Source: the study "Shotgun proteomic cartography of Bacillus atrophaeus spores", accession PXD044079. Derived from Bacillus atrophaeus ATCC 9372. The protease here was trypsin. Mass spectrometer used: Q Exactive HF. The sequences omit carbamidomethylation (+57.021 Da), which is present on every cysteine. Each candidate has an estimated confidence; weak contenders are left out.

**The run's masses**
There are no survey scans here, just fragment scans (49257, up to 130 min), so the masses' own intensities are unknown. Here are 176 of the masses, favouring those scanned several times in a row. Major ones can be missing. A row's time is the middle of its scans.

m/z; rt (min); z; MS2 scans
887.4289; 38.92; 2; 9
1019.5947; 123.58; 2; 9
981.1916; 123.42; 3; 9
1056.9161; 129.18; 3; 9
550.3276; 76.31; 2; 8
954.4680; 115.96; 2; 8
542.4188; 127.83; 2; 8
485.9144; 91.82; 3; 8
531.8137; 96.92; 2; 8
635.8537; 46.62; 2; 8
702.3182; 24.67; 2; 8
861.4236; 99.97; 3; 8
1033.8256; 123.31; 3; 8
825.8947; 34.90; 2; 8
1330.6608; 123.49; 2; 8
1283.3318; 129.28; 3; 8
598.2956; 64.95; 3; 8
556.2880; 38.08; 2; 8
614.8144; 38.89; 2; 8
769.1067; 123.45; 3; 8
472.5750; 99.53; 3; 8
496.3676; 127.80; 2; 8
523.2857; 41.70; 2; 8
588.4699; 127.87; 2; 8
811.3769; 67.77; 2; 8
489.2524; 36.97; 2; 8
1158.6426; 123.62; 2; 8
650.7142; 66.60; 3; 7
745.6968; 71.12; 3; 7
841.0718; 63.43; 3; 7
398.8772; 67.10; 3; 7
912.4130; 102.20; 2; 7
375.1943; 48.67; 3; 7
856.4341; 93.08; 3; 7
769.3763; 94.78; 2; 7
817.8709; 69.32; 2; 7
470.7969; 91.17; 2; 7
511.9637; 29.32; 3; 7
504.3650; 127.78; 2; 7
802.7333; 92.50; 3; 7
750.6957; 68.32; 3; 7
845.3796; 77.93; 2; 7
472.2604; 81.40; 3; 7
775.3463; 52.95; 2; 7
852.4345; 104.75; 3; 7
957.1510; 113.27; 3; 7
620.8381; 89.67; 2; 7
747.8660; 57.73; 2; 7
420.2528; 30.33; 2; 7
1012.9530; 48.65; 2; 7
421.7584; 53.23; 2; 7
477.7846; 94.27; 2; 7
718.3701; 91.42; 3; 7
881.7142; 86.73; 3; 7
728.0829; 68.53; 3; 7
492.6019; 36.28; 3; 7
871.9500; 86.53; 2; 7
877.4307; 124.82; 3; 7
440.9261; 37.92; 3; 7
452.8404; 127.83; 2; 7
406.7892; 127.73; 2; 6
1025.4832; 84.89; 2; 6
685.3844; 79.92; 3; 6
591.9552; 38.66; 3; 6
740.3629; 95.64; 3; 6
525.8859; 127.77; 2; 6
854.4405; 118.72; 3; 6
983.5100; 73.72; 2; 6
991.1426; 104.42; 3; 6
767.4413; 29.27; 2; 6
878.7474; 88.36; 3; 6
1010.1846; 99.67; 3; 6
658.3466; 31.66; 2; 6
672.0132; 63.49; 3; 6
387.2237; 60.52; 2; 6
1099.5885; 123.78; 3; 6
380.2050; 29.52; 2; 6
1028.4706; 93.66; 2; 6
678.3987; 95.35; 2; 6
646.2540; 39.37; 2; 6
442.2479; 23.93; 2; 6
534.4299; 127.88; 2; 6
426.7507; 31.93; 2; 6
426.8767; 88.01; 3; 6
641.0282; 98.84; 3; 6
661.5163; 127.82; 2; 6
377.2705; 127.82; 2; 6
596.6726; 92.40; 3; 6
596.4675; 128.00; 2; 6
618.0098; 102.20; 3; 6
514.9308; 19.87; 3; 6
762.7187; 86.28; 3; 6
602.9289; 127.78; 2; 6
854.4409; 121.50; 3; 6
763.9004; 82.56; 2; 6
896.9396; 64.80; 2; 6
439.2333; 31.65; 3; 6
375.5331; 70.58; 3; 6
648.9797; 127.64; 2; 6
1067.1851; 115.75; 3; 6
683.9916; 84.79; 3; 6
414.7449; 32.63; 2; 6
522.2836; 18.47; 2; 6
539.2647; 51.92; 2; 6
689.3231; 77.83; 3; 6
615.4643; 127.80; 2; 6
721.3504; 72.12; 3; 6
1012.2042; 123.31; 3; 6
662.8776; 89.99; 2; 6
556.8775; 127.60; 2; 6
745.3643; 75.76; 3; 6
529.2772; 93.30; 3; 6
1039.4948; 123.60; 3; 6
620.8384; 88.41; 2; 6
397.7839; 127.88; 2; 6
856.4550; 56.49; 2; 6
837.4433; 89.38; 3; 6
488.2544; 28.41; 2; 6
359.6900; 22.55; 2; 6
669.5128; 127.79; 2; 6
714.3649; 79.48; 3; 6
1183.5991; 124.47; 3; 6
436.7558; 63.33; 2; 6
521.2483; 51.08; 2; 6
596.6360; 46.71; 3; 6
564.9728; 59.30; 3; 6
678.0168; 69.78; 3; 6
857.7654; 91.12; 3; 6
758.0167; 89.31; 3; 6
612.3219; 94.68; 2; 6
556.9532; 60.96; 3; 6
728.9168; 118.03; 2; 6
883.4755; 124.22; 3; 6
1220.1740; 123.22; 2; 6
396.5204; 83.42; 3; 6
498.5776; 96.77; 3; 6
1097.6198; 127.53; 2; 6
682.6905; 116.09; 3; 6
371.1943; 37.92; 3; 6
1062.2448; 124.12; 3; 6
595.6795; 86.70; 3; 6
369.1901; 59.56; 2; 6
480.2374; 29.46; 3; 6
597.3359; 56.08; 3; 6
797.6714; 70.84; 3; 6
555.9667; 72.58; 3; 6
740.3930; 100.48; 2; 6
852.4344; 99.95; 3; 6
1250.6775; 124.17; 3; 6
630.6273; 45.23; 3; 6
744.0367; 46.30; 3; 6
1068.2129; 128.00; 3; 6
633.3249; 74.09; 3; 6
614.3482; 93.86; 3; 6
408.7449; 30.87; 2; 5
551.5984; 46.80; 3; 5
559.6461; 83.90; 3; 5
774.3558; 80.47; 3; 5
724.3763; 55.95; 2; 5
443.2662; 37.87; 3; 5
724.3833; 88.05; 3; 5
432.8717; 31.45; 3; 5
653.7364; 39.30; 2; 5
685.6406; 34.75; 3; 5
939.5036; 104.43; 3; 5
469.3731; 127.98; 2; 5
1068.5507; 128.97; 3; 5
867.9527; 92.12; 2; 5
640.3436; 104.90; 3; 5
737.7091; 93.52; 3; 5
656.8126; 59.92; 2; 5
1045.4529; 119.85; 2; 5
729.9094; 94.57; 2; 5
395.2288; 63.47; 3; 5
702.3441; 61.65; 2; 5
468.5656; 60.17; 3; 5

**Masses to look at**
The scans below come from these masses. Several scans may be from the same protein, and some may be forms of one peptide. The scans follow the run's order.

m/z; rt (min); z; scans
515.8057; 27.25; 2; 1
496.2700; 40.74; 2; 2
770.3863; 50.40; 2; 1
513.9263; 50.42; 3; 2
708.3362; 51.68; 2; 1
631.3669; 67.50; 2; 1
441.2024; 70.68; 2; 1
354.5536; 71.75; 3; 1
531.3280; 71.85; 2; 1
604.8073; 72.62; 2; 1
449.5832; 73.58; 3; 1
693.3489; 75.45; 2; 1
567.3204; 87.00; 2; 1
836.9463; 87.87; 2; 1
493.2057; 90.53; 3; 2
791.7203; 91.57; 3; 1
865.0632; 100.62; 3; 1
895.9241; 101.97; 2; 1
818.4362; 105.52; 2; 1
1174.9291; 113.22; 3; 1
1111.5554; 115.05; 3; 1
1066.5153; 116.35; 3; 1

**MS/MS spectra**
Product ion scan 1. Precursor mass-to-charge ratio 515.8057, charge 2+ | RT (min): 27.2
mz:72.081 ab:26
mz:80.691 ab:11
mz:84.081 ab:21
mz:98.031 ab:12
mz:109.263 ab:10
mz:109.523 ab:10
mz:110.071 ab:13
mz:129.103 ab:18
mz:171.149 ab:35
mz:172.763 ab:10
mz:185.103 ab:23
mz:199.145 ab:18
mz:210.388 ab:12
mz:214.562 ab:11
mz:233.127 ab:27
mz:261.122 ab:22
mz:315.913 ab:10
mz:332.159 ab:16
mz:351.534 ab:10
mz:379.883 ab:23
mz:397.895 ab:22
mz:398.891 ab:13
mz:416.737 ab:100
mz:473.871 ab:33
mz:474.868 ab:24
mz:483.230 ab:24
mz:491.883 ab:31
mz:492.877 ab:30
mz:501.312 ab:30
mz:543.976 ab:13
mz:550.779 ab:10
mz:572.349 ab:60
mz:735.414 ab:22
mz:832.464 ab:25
Call: VVPYAPTRK - very strong, 99%
Source protein: Hydrolase (BATR1942_03200, A0ABM5LUK3)
Ion assignments: 416.737 y7++; 572.349 y5; 171.149 a2; 501.312 y4; 233.127 int(PY-CO); 72.081 immonium V; 832.464 y7; 735.414 y6; 261.122 int(PY); 84.081 immonium K-NH3; 129.103 y1-H2O; 199.145 b2; 332.159 int(PYA)

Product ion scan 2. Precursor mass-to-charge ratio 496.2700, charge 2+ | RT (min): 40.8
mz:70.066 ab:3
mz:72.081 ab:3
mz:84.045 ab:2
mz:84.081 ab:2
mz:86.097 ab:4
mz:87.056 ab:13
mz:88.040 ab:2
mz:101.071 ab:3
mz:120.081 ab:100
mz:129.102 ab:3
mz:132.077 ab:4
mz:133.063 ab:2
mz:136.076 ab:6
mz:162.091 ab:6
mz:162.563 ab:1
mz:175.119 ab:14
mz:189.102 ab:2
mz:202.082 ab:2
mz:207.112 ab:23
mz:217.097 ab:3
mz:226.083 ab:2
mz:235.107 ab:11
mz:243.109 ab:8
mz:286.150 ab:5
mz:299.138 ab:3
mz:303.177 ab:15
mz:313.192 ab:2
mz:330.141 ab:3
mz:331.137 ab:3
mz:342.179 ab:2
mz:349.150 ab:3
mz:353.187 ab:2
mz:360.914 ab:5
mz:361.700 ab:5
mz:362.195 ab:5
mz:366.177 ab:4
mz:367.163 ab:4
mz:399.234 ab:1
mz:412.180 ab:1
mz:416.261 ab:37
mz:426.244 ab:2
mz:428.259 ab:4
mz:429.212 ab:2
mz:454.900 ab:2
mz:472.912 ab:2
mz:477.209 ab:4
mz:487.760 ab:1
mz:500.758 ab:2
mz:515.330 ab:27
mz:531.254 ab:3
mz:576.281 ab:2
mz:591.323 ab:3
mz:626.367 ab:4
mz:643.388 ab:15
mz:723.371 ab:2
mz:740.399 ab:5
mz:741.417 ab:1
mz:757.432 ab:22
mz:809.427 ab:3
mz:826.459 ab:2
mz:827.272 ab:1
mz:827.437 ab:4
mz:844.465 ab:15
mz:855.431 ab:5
Call: unassigned

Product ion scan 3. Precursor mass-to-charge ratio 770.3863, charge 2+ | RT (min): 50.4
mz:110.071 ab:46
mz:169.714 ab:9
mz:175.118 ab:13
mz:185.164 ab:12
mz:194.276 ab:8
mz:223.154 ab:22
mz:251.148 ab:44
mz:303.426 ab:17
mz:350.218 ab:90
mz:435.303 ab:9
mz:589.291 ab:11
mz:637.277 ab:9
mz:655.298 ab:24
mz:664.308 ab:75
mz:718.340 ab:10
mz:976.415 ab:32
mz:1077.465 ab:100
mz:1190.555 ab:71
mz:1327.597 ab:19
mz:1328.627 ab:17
Call: VIHLTEEEEEGVR - very strong, 99%
Source protein: L-lysine 2,3-aminomutase (BATR1942_08565, A0ABM5LXL8)
Ion assignments: 1077.465 y9; 350.218 b3; 664.308 y11++; 1190.555 y10; 110.071 immonium H; 251.148 int(IH); 976.415 y8; 655.298 y11-H2O++; 223.154 int(IH-CO); 1327.597 y11; 175.118 y1; 185.164 a2; 589.291 y5; 718.340 y6

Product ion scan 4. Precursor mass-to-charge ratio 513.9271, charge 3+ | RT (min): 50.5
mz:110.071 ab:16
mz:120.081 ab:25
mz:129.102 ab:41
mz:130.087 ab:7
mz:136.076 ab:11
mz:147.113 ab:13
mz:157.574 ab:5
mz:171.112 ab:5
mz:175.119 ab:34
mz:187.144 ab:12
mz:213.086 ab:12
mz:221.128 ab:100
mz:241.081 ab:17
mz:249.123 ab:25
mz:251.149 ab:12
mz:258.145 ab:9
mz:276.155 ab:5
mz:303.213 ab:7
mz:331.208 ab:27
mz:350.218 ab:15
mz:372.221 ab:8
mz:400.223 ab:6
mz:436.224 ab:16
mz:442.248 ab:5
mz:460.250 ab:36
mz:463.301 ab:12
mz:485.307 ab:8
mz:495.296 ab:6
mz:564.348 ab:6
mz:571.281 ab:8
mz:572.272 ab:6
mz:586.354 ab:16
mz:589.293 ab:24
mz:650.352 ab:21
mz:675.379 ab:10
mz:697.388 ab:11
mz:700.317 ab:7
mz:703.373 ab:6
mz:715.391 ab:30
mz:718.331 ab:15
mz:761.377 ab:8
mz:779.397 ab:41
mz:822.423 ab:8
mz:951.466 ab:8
The same neutral mass as scan 3, at another charge and at about the same time. Shared peaks include that scan's b3, y1, y5 and y6.
Call: VIHLTEEEEEGVR - very strong, 99%
Source protein: L-lysine 2,3-aminomutase (BATR1942_08565, A0ABM5LXL8)
Ion assignments: 460.250 y4; 175.119 y1; 331.208 y3; 589.293 y5; 110.071 immonium H; 718.331 y6; 350.218 b3; 463.301 b4; 675.379 b6-H2O; 571.281 y5-H2O; 951.466 b8; 564.348 b5

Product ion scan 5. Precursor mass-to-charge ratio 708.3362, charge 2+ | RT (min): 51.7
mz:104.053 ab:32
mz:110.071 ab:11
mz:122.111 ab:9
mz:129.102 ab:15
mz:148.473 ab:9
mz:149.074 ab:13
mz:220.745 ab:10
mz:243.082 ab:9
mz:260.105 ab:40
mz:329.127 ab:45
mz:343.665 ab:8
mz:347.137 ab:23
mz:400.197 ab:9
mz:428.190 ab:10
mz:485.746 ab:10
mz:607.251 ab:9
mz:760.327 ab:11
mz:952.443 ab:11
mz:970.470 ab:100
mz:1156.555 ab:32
Call: MQSVPLSEEMHK - strong, 90%
Source protein: L-lysine 2,3-aminomutase (BATR1942_08565, A0ABM5LXL8)
Ion assignments: 970.470 y8; 329.127 b3-H2O; 260.105 b2; 1156.555 y10; 104.053 immonium M; 347.137 b3; 129.102 y1-H2O; 760.327 y6; 110.071 immonium H; 952.443 y8-H2O; 485.746 y8++; 428.190 b4-H2O; 243.082 b2-NH3

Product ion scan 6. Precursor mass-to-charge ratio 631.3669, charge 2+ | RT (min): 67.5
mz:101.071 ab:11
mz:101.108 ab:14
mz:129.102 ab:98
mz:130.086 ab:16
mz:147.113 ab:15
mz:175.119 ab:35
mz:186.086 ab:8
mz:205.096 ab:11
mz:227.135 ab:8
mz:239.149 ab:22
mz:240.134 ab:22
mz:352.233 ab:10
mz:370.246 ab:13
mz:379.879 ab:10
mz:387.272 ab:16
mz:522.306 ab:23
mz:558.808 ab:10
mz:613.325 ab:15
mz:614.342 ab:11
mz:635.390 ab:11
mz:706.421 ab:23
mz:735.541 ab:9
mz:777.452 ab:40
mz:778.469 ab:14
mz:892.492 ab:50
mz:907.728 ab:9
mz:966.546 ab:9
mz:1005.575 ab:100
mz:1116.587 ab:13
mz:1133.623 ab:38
Call: KQLDAAIAYIR - very strong, 99%
Source protein: L-lysine 2,3-aminomutase (BATR1942_08565, A0ABM5LXL8)
Ion assignments: 1005.575 y9; 892.492 y8; 777.452 y7; 1133.623 y10; 175.119 y1; 522.306 y4; 706.421 y6; 239.149 b2-H2O; 240.134 b2-NH3; 101.108 a1; 370.246 b3; 101.071 immonium Q; 635.390 y5; 352.233 b3-H2O; 558.808 y10-NH3++

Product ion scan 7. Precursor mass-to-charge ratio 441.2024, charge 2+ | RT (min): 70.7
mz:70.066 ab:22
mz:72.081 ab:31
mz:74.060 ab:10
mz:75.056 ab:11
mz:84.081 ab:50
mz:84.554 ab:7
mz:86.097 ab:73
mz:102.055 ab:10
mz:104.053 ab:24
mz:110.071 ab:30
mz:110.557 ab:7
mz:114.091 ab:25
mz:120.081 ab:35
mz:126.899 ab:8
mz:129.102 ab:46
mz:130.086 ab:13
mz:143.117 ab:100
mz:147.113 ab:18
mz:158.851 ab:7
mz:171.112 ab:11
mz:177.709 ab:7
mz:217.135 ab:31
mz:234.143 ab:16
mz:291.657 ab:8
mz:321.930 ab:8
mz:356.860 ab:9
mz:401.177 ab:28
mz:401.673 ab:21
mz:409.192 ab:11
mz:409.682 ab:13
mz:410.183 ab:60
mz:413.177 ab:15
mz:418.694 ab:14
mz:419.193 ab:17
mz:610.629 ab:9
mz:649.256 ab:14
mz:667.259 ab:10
Call: no reliable match

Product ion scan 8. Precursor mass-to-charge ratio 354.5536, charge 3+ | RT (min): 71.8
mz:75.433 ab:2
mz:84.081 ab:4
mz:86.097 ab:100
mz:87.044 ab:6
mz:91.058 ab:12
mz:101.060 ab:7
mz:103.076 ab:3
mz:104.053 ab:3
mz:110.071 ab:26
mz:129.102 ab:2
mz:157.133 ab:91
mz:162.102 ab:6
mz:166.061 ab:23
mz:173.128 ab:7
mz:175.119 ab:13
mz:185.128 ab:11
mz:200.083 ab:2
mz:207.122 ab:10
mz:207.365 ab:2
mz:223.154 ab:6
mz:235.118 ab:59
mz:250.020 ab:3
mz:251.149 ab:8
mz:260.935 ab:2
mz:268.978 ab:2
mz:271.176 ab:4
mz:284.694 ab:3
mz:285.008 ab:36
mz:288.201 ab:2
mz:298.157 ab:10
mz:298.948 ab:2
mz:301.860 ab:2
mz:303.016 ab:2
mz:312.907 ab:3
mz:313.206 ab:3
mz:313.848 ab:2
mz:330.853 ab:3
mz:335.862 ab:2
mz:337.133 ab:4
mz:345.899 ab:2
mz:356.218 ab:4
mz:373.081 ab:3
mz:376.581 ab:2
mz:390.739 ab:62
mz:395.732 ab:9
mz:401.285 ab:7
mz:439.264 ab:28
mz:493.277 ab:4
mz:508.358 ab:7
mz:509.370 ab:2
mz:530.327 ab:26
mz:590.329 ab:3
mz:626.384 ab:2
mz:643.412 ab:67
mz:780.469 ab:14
Call: AIPHLEIIR - very strong, 99%
Source protein: L-lysine 2,3-aminomutase (BATR1942_08565, A0ABM5LXL8)
Ion assignments: 86.097 immonium L/I; 157.133 a2; 643.412 y5; 390.739 y6++; 235.118 int(PH); 439.264 y7++; 110.071 immonium H; 530.327 y4; 780.469 y6; 175.119 y1; 185.128 b2; 207.122 int(PH-CO); 251.149 int(HL); 401.285 y3; 223.154 int(HL-CO); 271.176 y2-NH3; 356.218 int(LEI); 493.277 int(HLEI); 313.206 y5-H2O++; 590.329 int(PHLEI); 288.201 y2; 626.384 y5-NH3

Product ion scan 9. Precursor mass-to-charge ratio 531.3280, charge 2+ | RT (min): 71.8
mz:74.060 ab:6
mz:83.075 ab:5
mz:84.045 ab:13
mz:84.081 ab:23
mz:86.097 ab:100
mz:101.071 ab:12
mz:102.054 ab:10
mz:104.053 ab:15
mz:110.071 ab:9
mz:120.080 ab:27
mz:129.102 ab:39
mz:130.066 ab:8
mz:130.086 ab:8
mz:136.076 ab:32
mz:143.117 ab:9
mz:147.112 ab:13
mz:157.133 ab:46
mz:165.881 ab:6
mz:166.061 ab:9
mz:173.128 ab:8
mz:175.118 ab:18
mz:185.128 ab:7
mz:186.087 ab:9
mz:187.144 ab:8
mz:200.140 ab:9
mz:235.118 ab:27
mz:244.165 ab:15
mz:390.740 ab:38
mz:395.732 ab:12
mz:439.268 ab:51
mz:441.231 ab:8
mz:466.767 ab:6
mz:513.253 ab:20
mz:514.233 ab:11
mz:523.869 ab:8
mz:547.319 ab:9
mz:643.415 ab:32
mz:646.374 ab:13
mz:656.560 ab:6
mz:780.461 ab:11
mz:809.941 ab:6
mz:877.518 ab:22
Same neutral mass as scan 8, at another charge and at about the same time. The peaks in common include scan 8's b2, y1, y5, y6, y6++ and y7++.
Call: AIPHLEIIR - strong, 95%
Source protein: L-lysine 2,3-aminomutase (BATR1942_08565, A0ABM5LXL8)
Ion assignments: 86.097 immonium L/I; 439.268 y7++; 157.133 a2; 390.740 y6++; 643.415 y5; 235.118 int(PH); 877.518 y7; 175.118 y1; 84.045 immonium E-H2O; 780.461 y6; 102.054 immonium E; 110.071 immonium H; 185.128 b2

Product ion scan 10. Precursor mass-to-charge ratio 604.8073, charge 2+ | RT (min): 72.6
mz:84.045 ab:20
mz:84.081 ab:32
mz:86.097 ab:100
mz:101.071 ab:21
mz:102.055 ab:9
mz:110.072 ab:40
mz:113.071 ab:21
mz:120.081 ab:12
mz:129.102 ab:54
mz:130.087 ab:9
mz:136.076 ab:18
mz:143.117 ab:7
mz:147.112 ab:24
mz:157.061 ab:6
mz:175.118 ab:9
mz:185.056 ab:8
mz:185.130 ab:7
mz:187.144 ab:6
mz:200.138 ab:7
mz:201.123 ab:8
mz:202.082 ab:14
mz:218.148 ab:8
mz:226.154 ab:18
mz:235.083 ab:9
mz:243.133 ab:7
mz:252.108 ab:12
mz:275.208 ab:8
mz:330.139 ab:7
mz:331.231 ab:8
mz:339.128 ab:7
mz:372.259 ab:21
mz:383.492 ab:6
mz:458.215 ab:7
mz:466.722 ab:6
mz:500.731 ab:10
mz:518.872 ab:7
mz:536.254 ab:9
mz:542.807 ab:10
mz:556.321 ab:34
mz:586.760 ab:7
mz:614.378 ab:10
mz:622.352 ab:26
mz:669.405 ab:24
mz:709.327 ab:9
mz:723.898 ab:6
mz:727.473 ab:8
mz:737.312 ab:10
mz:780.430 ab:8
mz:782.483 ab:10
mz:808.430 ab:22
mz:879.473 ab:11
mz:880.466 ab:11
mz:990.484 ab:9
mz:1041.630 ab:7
Call: SNQAWYQLAK - very strong, 99%
Source protein: FAD dependent oxidoreductase (BATR1942_02395, A0ABM5LUB5)
Ion assignments: 86.097 immonium L/I; 129.102 y1-H2O; 84.081 immonium K-NH3; 622.352 y5; 147.112 y1; 808.430 y6; 101.071 immonium Q; 84.045 immonium Q-NH3; 136.076 immonium Y; 202.082 b2; 879.473 y7; 990.484 y8-NH3; 130.087 y1-NH3; 185.056 b2-NH3; 331.231 y3; 201.123 y2-NH3; 218.148 y2; 330.139 b3; 200.138 y2-H2O

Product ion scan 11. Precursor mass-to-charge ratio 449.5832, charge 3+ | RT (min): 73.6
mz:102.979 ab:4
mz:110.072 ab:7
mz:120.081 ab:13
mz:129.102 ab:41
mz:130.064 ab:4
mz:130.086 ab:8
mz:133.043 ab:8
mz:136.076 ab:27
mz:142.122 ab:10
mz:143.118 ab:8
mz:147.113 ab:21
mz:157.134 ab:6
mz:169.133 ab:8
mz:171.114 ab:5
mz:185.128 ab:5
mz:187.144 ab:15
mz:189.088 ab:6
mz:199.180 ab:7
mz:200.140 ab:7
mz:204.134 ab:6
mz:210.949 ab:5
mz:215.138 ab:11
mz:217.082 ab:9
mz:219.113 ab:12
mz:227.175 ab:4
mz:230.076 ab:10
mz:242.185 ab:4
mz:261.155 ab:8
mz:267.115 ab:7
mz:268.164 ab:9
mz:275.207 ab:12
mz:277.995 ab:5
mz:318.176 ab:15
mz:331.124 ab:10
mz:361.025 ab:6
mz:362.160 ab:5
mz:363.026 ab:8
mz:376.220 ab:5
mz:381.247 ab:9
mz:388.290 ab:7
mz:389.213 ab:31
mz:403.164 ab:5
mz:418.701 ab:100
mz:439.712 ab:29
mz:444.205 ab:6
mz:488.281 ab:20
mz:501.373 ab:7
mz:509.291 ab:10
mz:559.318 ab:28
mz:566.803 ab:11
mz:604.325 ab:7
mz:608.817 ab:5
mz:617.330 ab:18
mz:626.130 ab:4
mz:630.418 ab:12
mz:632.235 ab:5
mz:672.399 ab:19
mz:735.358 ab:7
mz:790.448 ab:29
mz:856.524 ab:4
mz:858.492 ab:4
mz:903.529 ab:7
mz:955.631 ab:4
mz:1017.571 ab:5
Call: ITDNLCEILKK - very strong, 99%
Source protein: L-lysine 2,3-aminomutase (BATR1942_08565, A0ABM5LXL8)
Ion assignments: 129.102 y1-H2O; 790.448 y6; 147.113 y1; 617.330 y10++; 187.144 a2; 630.418 y5; 275.207 y2; 566.803 y9++; 215.138 b2; 331.124 int(TDN); 509.291 y8++; 130.086 y1-NH3; 133.043 immonium C(cam); 903.529 y7; 388.290 y3; 501.373 y4; 444.205 b4; 1017.571 y8; 608.817 y10-NH3++; 403.164 int(LCE)
Likely interfering peptide: YKPVALLAVAGGGK, charge 3, m/z 448.61; its peaks: 204.134 y2; 261.155 y3; 318.176 y4; 389.213 y5; 488.281 b4; 559.318 b5; 672.399 y8; 856.524 b8

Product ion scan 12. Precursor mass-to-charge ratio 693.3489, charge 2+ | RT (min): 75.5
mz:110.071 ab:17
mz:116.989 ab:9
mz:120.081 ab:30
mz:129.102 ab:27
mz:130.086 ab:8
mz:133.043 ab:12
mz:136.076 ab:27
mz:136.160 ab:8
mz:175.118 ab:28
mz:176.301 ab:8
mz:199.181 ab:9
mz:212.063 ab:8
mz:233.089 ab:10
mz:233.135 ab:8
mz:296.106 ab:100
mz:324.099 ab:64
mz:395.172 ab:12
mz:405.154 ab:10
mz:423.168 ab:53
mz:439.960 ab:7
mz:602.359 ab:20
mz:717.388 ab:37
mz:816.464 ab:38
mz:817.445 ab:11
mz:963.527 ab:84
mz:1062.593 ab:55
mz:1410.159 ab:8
Call: CYVFVDELGKR - very strong, 99%
Source protein: Integral inner membrane protein (BATR1942_04420, A0ABN3ZAM6)
Ion assignments: 296.106 a2; 963.527 y8; 324.099 b2; 1062.593 y9; 423.168 b3; 816.464 y7; 717.388 y6; 120.081 immonium F; 175.118 y1; 136.076 immonium Y; 602.359 y5; 133.043 a1; 395.172 a3; 405.154 b3-H2O

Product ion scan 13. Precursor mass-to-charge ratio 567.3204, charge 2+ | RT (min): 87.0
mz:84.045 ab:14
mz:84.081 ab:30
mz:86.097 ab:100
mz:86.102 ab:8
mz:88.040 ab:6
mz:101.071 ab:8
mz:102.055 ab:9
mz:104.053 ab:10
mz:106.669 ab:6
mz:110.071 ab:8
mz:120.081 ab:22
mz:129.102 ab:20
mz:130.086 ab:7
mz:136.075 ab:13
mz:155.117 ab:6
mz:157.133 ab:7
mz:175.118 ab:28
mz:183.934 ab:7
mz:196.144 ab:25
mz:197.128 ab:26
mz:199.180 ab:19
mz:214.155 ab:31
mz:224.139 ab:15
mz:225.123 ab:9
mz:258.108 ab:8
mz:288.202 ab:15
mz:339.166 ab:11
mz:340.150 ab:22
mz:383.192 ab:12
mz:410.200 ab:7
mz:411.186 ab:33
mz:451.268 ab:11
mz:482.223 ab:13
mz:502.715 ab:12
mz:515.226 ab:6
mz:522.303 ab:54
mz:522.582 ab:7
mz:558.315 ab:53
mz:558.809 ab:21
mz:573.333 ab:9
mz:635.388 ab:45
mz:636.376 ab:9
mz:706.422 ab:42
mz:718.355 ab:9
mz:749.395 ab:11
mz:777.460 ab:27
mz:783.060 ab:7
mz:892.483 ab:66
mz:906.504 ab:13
Compared with scan 6, the neutral mass is about 128.09 Da lighter. Shared peaks include scan 6's y1, y4, y5, y6, y7 and y8.
Call: QLDAAIAYIR - very strong, 99%
Source protein: L-lysine 2,3-aminomutase (BATR1942_08565, A0ABM5LXL8)
Ion assignments: 86.097 immonium L/I; 892.483 y8; 522.303 y4; 558.315 precursor-H2O++; 635.388 y5; 706.422 y6; 411.186 b4-NH3; 214.155 a2; 175.118 y1; 777.460 y7; 340.150 b3-NH3; 558.809 precursor-NH3++; 224.139 b2-H2O; 288.202 y2; 84.045 immonium Q-NH3; 136.075 immonium Y; 482.223 b5-NH3; 451.268 y3; 339.166 b3-H2O; 225.123 b2-NH3; 258.108 int(DAA); 101.071 a1; 410.200 b4-H2O; 88.040 immonium D

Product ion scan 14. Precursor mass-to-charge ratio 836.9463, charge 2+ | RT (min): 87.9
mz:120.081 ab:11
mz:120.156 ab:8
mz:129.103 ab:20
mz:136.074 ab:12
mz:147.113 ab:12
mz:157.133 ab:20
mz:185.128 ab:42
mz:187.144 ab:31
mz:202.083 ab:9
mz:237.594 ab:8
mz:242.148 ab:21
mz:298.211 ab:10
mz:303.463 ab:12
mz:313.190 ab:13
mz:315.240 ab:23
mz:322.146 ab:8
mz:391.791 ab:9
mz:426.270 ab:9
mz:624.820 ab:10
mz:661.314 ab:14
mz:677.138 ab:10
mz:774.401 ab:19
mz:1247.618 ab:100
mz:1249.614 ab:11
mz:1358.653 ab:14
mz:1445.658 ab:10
Call: IALQPNYVLSQSPDK - strong, 90%
Source protein: L-lysine 2,3-aminomutase (BATR1942_08565, A0ABM5LXL8)
Ion assignments: 1247.618 y11; 185.128 b2; 242.148 int(LQ); 129.103 y1-H2O; 157.133 a2; 774.401 y7; 1358.653 y12-NH3; 661.314 y6; 136.074 immonium Y; 147.113 y1; 298.211 b3; 426.270 b4

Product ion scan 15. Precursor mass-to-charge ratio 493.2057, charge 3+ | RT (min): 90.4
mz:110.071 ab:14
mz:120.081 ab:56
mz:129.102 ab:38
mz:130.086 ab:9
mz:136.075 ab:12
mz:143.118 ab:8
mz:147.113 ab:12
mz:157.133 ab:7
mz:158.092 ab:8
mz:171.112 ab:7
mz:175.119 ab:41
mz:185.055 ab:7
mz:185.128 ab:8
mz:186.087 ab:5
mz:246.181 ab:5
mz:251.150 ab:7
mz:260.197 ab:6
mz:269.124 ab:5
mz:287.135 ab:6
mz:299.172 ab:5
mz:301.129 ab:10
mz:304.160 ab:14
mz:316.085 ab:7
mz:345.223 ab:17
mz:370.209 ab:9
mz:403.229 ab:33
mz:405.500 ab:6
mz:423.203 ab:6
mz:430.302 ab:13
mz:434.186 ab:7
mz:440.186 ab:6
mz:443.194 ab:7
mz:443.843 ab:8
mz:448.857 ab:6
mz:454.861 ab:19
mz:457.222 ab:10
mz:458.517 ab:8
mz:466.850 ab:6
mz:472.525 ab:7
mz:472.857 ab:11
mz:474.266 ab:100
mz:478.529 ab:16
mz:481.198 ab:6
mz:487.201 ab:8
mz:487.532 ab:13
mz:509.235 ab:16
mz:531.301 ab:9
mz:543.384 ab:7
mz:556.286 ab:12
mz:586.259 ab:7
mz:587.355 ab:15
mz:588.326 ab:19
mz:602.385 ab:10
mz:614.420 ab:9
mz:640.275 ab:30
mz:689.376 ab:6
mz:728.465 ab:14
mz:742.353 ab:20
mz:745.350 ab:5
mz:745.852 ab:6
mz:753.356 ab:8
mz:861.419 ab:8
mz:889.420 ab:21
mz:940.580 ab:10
Call: no peptide assigned
Seems to contain ions of: GVYHVADFLAVER, charge 3, m/z 492.59; its peaks: 175.119 y1; 304.160 y2; 403.229 y3; 457.222 b4; 474.266 y4; 556.286 b5; 587.355 y5; 742.353 b7; 889.420 b8

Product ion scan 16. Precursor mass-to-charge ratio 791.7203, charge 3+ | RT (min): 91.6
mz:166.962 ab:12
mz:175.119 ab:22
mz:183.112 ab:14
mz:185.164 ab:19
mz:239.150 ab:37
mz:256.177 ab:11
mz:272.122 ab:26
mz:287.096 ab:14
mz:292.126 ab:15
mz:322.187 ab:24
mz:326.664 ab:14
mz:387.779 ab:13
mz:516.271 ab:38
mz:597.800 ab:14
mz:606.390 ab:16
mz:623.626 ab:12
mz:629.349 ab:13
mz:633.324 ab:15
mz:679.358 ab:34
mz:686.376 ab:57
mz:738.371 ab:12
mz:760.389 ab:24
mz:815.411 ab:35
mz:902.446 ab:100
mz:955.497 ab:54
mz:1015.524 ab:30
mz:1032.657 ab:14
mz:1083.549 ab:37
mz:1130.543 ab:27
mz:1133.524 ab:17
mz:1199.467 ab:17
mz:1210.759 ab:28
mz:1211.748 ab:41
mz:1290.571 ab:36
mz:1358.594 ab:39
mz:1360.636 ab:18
Call: VRPYYIYQCDLSEGIGHFR - very strong, 99%
Source protein: L-lysine 2,3-aminomutase (BATR1942_08565, A0ABM5LXL8)
Ion assignments: 902.446 y8; 686.376 y6; 955.497 b7; 1358.594 b10; 516.271 y4; 1083.549 b8; 239.150 b2-NH3; 1290.571 y11; 815.411 y7; 679.358 b5; 1015.524 y9; 1130.543 y10; 322.187 y2; 175.119 y1; 292.126 int(YQ); 629.349 y5; 256.177 b2

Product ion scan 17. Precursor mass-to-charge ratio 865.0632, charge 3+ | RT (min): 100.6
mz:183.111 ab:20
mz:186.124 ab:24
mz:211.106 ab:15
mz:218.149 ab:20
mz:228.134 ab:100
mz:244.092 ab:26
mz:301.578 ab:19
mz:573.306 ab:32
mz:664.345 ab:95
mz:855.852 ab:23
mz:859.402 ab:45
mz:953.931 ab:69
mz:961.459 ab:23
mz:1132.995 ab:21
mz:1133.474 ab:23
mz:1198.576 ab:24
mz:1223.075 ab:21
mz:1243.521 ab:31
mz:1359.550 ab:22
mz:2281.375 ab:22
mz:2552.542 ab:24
Call: LNVNEDPVCGSAHCNFIPYWAK isolated at M+2 - weak, 50%; LNVN[+0.9840]EDPVCGSAHCNFIPYWAK isolated at M+1 - very weak, 35%
Source protein: PhzF family phenazine biosynthesis protein (BATR1942_00215, A0ABM5LT84)
Ion assignments (first sequence): 228.134 b2; 664.345 y5; 953.931 y16++; 244.092 int(NE); 1198.576 y9; 1132.995 y19++; 218.149 y2; 211.106 b2-NH3

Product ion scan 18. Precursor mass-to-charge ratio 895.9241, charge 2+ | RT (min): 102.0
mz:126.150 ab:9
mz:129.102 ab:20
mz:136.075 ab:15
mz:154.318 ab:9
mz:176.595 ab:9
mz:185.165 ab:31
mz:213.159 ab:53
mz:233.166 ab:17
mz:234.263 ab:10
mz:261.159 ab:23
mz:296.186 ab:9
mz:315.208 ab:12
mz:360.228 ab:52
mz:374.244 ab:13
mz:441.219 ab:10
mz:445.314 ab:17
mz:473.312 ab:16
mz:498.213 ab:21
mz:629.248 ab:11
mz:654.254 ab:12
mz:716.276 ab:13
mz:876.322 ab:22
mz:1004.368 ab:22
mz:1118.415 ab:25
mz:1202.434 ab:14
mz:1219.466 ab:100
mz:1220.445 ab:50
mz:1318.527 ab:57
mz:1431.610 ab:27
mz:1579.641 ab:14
Call: VLFLVTNQCSMYCR - very strong, 99%
Source protein: L-lysine 2,3-aminomutase (BATR1942_08565, A0ABM5LXL8)
Ion assignments: 1219.466 y9; 1318.527 y10; 213.159 b2; 360.228 b3; 185.165 a2; 1431.610 y11; 1118.415 y8; 261.159 int(LF); 1004.368 y7; 876.322 y6; 498.213 y3; 233.166 int(LF-CO); 445.314 a4; 473.312 b4; 136.075 immonium Y; 1202.434 y9-NH3; 374.244 int(LFL); 716.276 y5; 629.248 y4

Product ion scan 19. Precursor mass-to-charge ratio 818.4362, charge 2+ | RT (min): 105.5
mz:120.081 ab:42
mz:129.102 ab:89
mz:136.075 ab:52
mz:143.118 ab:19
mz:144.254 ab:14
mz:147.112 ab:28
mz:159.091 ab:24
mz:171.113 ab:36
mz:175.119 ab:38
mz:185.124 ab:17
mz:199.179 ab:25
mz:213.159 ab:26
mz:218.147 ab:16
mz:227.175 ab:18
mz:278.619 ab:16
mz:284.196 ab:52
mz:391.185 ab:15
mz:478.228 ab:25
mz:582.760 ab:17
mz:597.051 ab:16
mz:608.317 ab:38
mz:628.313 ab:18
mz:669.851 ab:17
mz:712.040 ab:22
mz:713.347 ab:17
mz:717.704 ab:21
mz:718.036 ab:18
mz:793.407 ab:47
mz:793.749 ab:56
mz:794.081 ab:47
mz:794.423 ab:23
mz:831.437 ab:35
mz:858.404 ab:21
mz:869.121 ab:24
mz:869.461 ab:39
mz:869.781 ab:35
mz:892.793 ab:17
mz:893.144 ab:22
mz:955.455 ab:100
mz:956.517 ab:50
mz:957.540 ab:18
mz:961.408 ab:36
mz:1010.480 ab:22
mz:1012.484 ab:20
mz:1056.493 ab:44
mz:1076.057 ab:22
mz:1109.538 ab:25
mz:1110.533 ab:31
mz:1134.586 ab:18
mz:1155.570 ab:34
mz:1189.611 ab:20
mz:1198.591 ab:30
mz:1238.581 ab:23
Call: not identified

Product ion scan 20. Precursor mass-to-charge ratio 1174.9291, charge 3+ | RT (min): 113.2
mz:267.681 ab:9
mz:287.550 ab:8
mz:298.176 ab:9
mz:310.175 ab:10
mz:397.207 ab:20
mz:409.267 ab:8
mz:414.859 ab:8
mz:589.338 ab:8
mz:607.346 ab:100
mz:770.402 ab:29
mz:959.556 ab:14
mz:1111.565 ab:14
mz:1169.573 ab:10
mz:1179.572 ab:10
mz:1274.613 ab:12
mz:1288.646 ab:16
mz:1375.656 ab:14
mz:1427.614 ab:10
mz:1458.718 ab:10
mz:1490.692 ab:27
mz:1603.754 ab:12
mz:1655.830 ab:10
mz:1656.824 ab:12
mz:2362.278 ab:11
Call: VASIGLHPAISQYNGFYTLDTYNNLYPLSYK - strong, 90%
Source protein: Integral inner membrane protein (BATR1942_04420, A0ABN3ZAM6)
Ion assignments: 607.346 y5; 770.402 y6; 1490.692 y12; 397.207 y3; 1111.565 y9; 1375.656 y11; 959.556 b10; 1274.613 y10; 1656.824 b16 isotope; 1655.830 b16; 1458.718 b26++; 310.175 y2; 298.176 int(PLS); 589.338 y5-H2O

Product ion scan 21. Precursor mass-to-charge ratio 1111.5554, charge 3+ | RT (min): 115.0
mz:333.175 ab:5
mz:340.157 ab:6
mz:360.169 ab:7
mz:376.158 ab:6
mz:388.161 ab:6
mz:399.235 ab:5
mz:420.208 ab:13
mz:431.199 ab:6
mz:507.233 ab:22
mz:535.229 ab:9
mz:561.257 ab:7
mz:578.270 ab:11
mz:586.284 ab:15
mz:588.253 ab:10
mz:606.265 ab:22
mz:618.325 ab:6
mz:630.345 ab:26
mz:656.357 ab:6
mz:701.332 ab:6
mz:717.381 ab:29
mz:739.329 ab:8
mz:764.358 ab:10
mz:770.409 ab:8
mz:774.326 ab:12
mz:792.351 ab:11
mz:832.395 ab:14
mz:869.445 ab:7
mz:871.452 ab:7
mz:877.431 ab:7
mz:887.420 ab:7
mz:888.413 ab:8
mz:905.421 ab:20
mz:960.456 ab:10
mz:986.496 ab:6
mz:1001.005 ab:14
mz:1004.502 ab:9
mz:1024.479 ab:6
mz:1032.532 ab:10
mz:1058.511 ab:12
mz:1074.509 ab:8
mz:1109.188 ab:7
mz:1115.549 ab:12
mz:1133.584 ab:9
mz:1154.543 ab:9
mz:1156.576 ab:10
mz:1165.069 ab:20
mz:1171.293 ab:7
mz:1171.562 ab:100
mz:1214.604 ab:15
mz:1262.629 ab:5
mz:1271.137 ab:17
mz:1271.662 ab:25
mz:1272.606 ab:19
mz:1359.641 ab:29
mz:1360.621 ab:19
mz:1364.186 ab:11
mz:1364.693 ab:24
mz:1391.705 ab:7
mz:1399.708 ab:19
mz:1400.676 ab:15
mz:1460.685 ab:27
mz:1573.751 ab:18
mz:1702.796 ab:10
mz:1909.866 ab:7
Call: none found

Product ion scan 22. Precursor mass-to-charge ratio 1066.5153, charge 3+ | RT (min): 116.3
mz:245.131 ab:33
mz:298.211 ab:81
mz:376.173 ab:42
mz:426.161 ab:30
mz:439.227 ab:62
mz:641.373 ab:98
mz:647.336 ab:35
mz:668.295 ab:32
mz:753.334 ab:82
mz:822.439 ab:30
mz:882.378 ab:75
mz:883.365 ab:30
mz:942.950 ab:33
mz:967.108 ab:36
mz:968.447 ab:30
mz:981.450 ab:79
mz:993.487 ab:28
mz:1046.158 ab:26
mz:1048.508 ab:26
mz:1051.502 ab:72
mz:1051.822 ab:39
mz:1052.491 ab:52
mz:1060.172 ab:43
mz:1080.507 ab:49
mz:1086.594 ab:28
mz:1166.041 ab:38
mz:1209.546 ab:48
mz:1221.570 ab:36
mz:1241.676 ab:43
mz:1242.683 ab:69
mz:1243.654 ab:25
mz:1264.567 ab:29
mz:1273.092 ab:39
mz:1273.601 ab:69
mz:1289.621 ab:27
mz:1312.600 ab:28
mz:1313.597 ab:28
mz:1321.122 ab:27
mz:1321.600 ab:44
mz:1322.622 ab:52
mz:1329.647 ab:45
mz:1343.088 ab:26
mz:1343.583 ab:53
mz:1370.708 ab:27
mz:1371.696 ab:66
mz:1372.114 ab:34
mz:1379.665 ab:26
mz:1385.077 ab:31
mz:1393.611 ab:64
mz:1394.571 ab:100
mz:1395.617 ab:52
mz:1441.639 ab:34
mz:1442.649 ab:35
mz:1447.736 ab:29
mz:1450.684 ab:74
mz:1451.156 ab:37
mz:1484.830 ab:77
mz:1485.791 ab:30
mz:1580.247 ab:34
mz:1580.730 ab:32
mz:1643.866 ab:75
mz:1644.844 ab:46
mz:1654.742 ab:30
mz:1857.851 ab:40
Call: none found

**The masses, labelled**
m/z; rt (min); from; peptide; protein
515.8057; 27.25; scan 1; VVPYAPTRK; Hydrolase (A0ABM5LUK3)
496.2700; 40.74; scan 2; unlabelled; -
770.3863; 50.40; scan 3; VIHLTEEEEEGVR; L-lysine 2,3-aminomutase (A0ABM5LXL8)
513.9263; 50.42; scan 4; VIHLTEEEEEGVR; L-lysine 2,3-aminomutase (A0ABM5LXL8)
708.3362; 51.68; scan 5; MQSVPLSEEMHK; L-lysine 2,3-aminomutase (A0ABM5LXL8)
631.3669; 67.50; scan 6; KQLDAAIAYIR; L-lysine 2,3-aminomutase (A0ABM5LXL8)
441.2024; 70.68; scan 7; unlabelled; -
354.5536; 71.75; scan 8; AIPHLEIIR; L-lysine 2,3-aminomutase (A0ABM5LXL8)
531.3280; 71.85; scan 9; AIPHLEIIR; L-lysine 2,3-aminomutase (A0ABM5LXL8)
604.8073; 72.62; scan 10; SNQAWYQLAK; FAD dependent oxidoreductase (A0ABM5LUB5)
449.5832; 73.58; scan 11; ITDNLCEILKK; L-lysine 2,3-aminomutase (A0ABM5LXL8)
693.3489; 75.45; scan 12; CYVFVDELGKR; Integral inner membrane protein (A0ABN3ZAM6)
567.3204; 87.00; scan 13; QLDAAIAYIR; L-lysine 2,3-aminomutase (A0ABM5LXL8)
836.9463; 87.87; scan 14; IALQPNYVLSQSPDK; L-lysine 2,3-aminomutase (A0ABM5LXL8)
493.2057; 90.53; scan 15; unlabelled; -
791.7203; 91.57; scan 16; VRPYYIYQCDLSEGIGHFR; L-lysine 2,3-aminomutase (A0ABM5LXL8)
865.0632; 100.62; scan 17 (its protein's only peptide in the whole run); LNVNEDPVCGSAHCNFIPYWAK isolated at M+2 (uncertain); PhzF family phenazine biosynthesis protein (A0ABM5LT84) (rests on one peptide)
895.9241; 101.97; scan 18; VLFLVTNQCSMYCR; L-lysine 2,3-aminomutase (A0ABM5LXL8)
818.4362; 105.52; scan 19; unlabelled; -
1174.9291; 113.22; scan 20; VASIGLHPAISQYNGFYTLDTYNNLYPLSYK; Integral inner membrane protein (A0ABN3ZAM6)
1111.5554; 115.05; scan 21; unlabelled; -
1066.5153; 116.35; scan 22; unlabelled; -

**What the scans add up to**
- Scans 3, 4, 5, 6, 8, 9, 11, 13, 14, 16 and 18: 9 peptides of L-lysine 2,3-aminomutase (BATR1942_08565, A0ABM5LXL8). These scans cover residues 46-58, 87-98, 126-139, 157-167, 199-207, 220-230, 293-311 and 347-361 of its 472 residues.
- Scans 12 and 20: 2 peptides of Integral inner membrane protein (BATR1942_04420, A0ABN3ZAM6). These scans cover residues 432-462 and 490-500 of its 564 residues.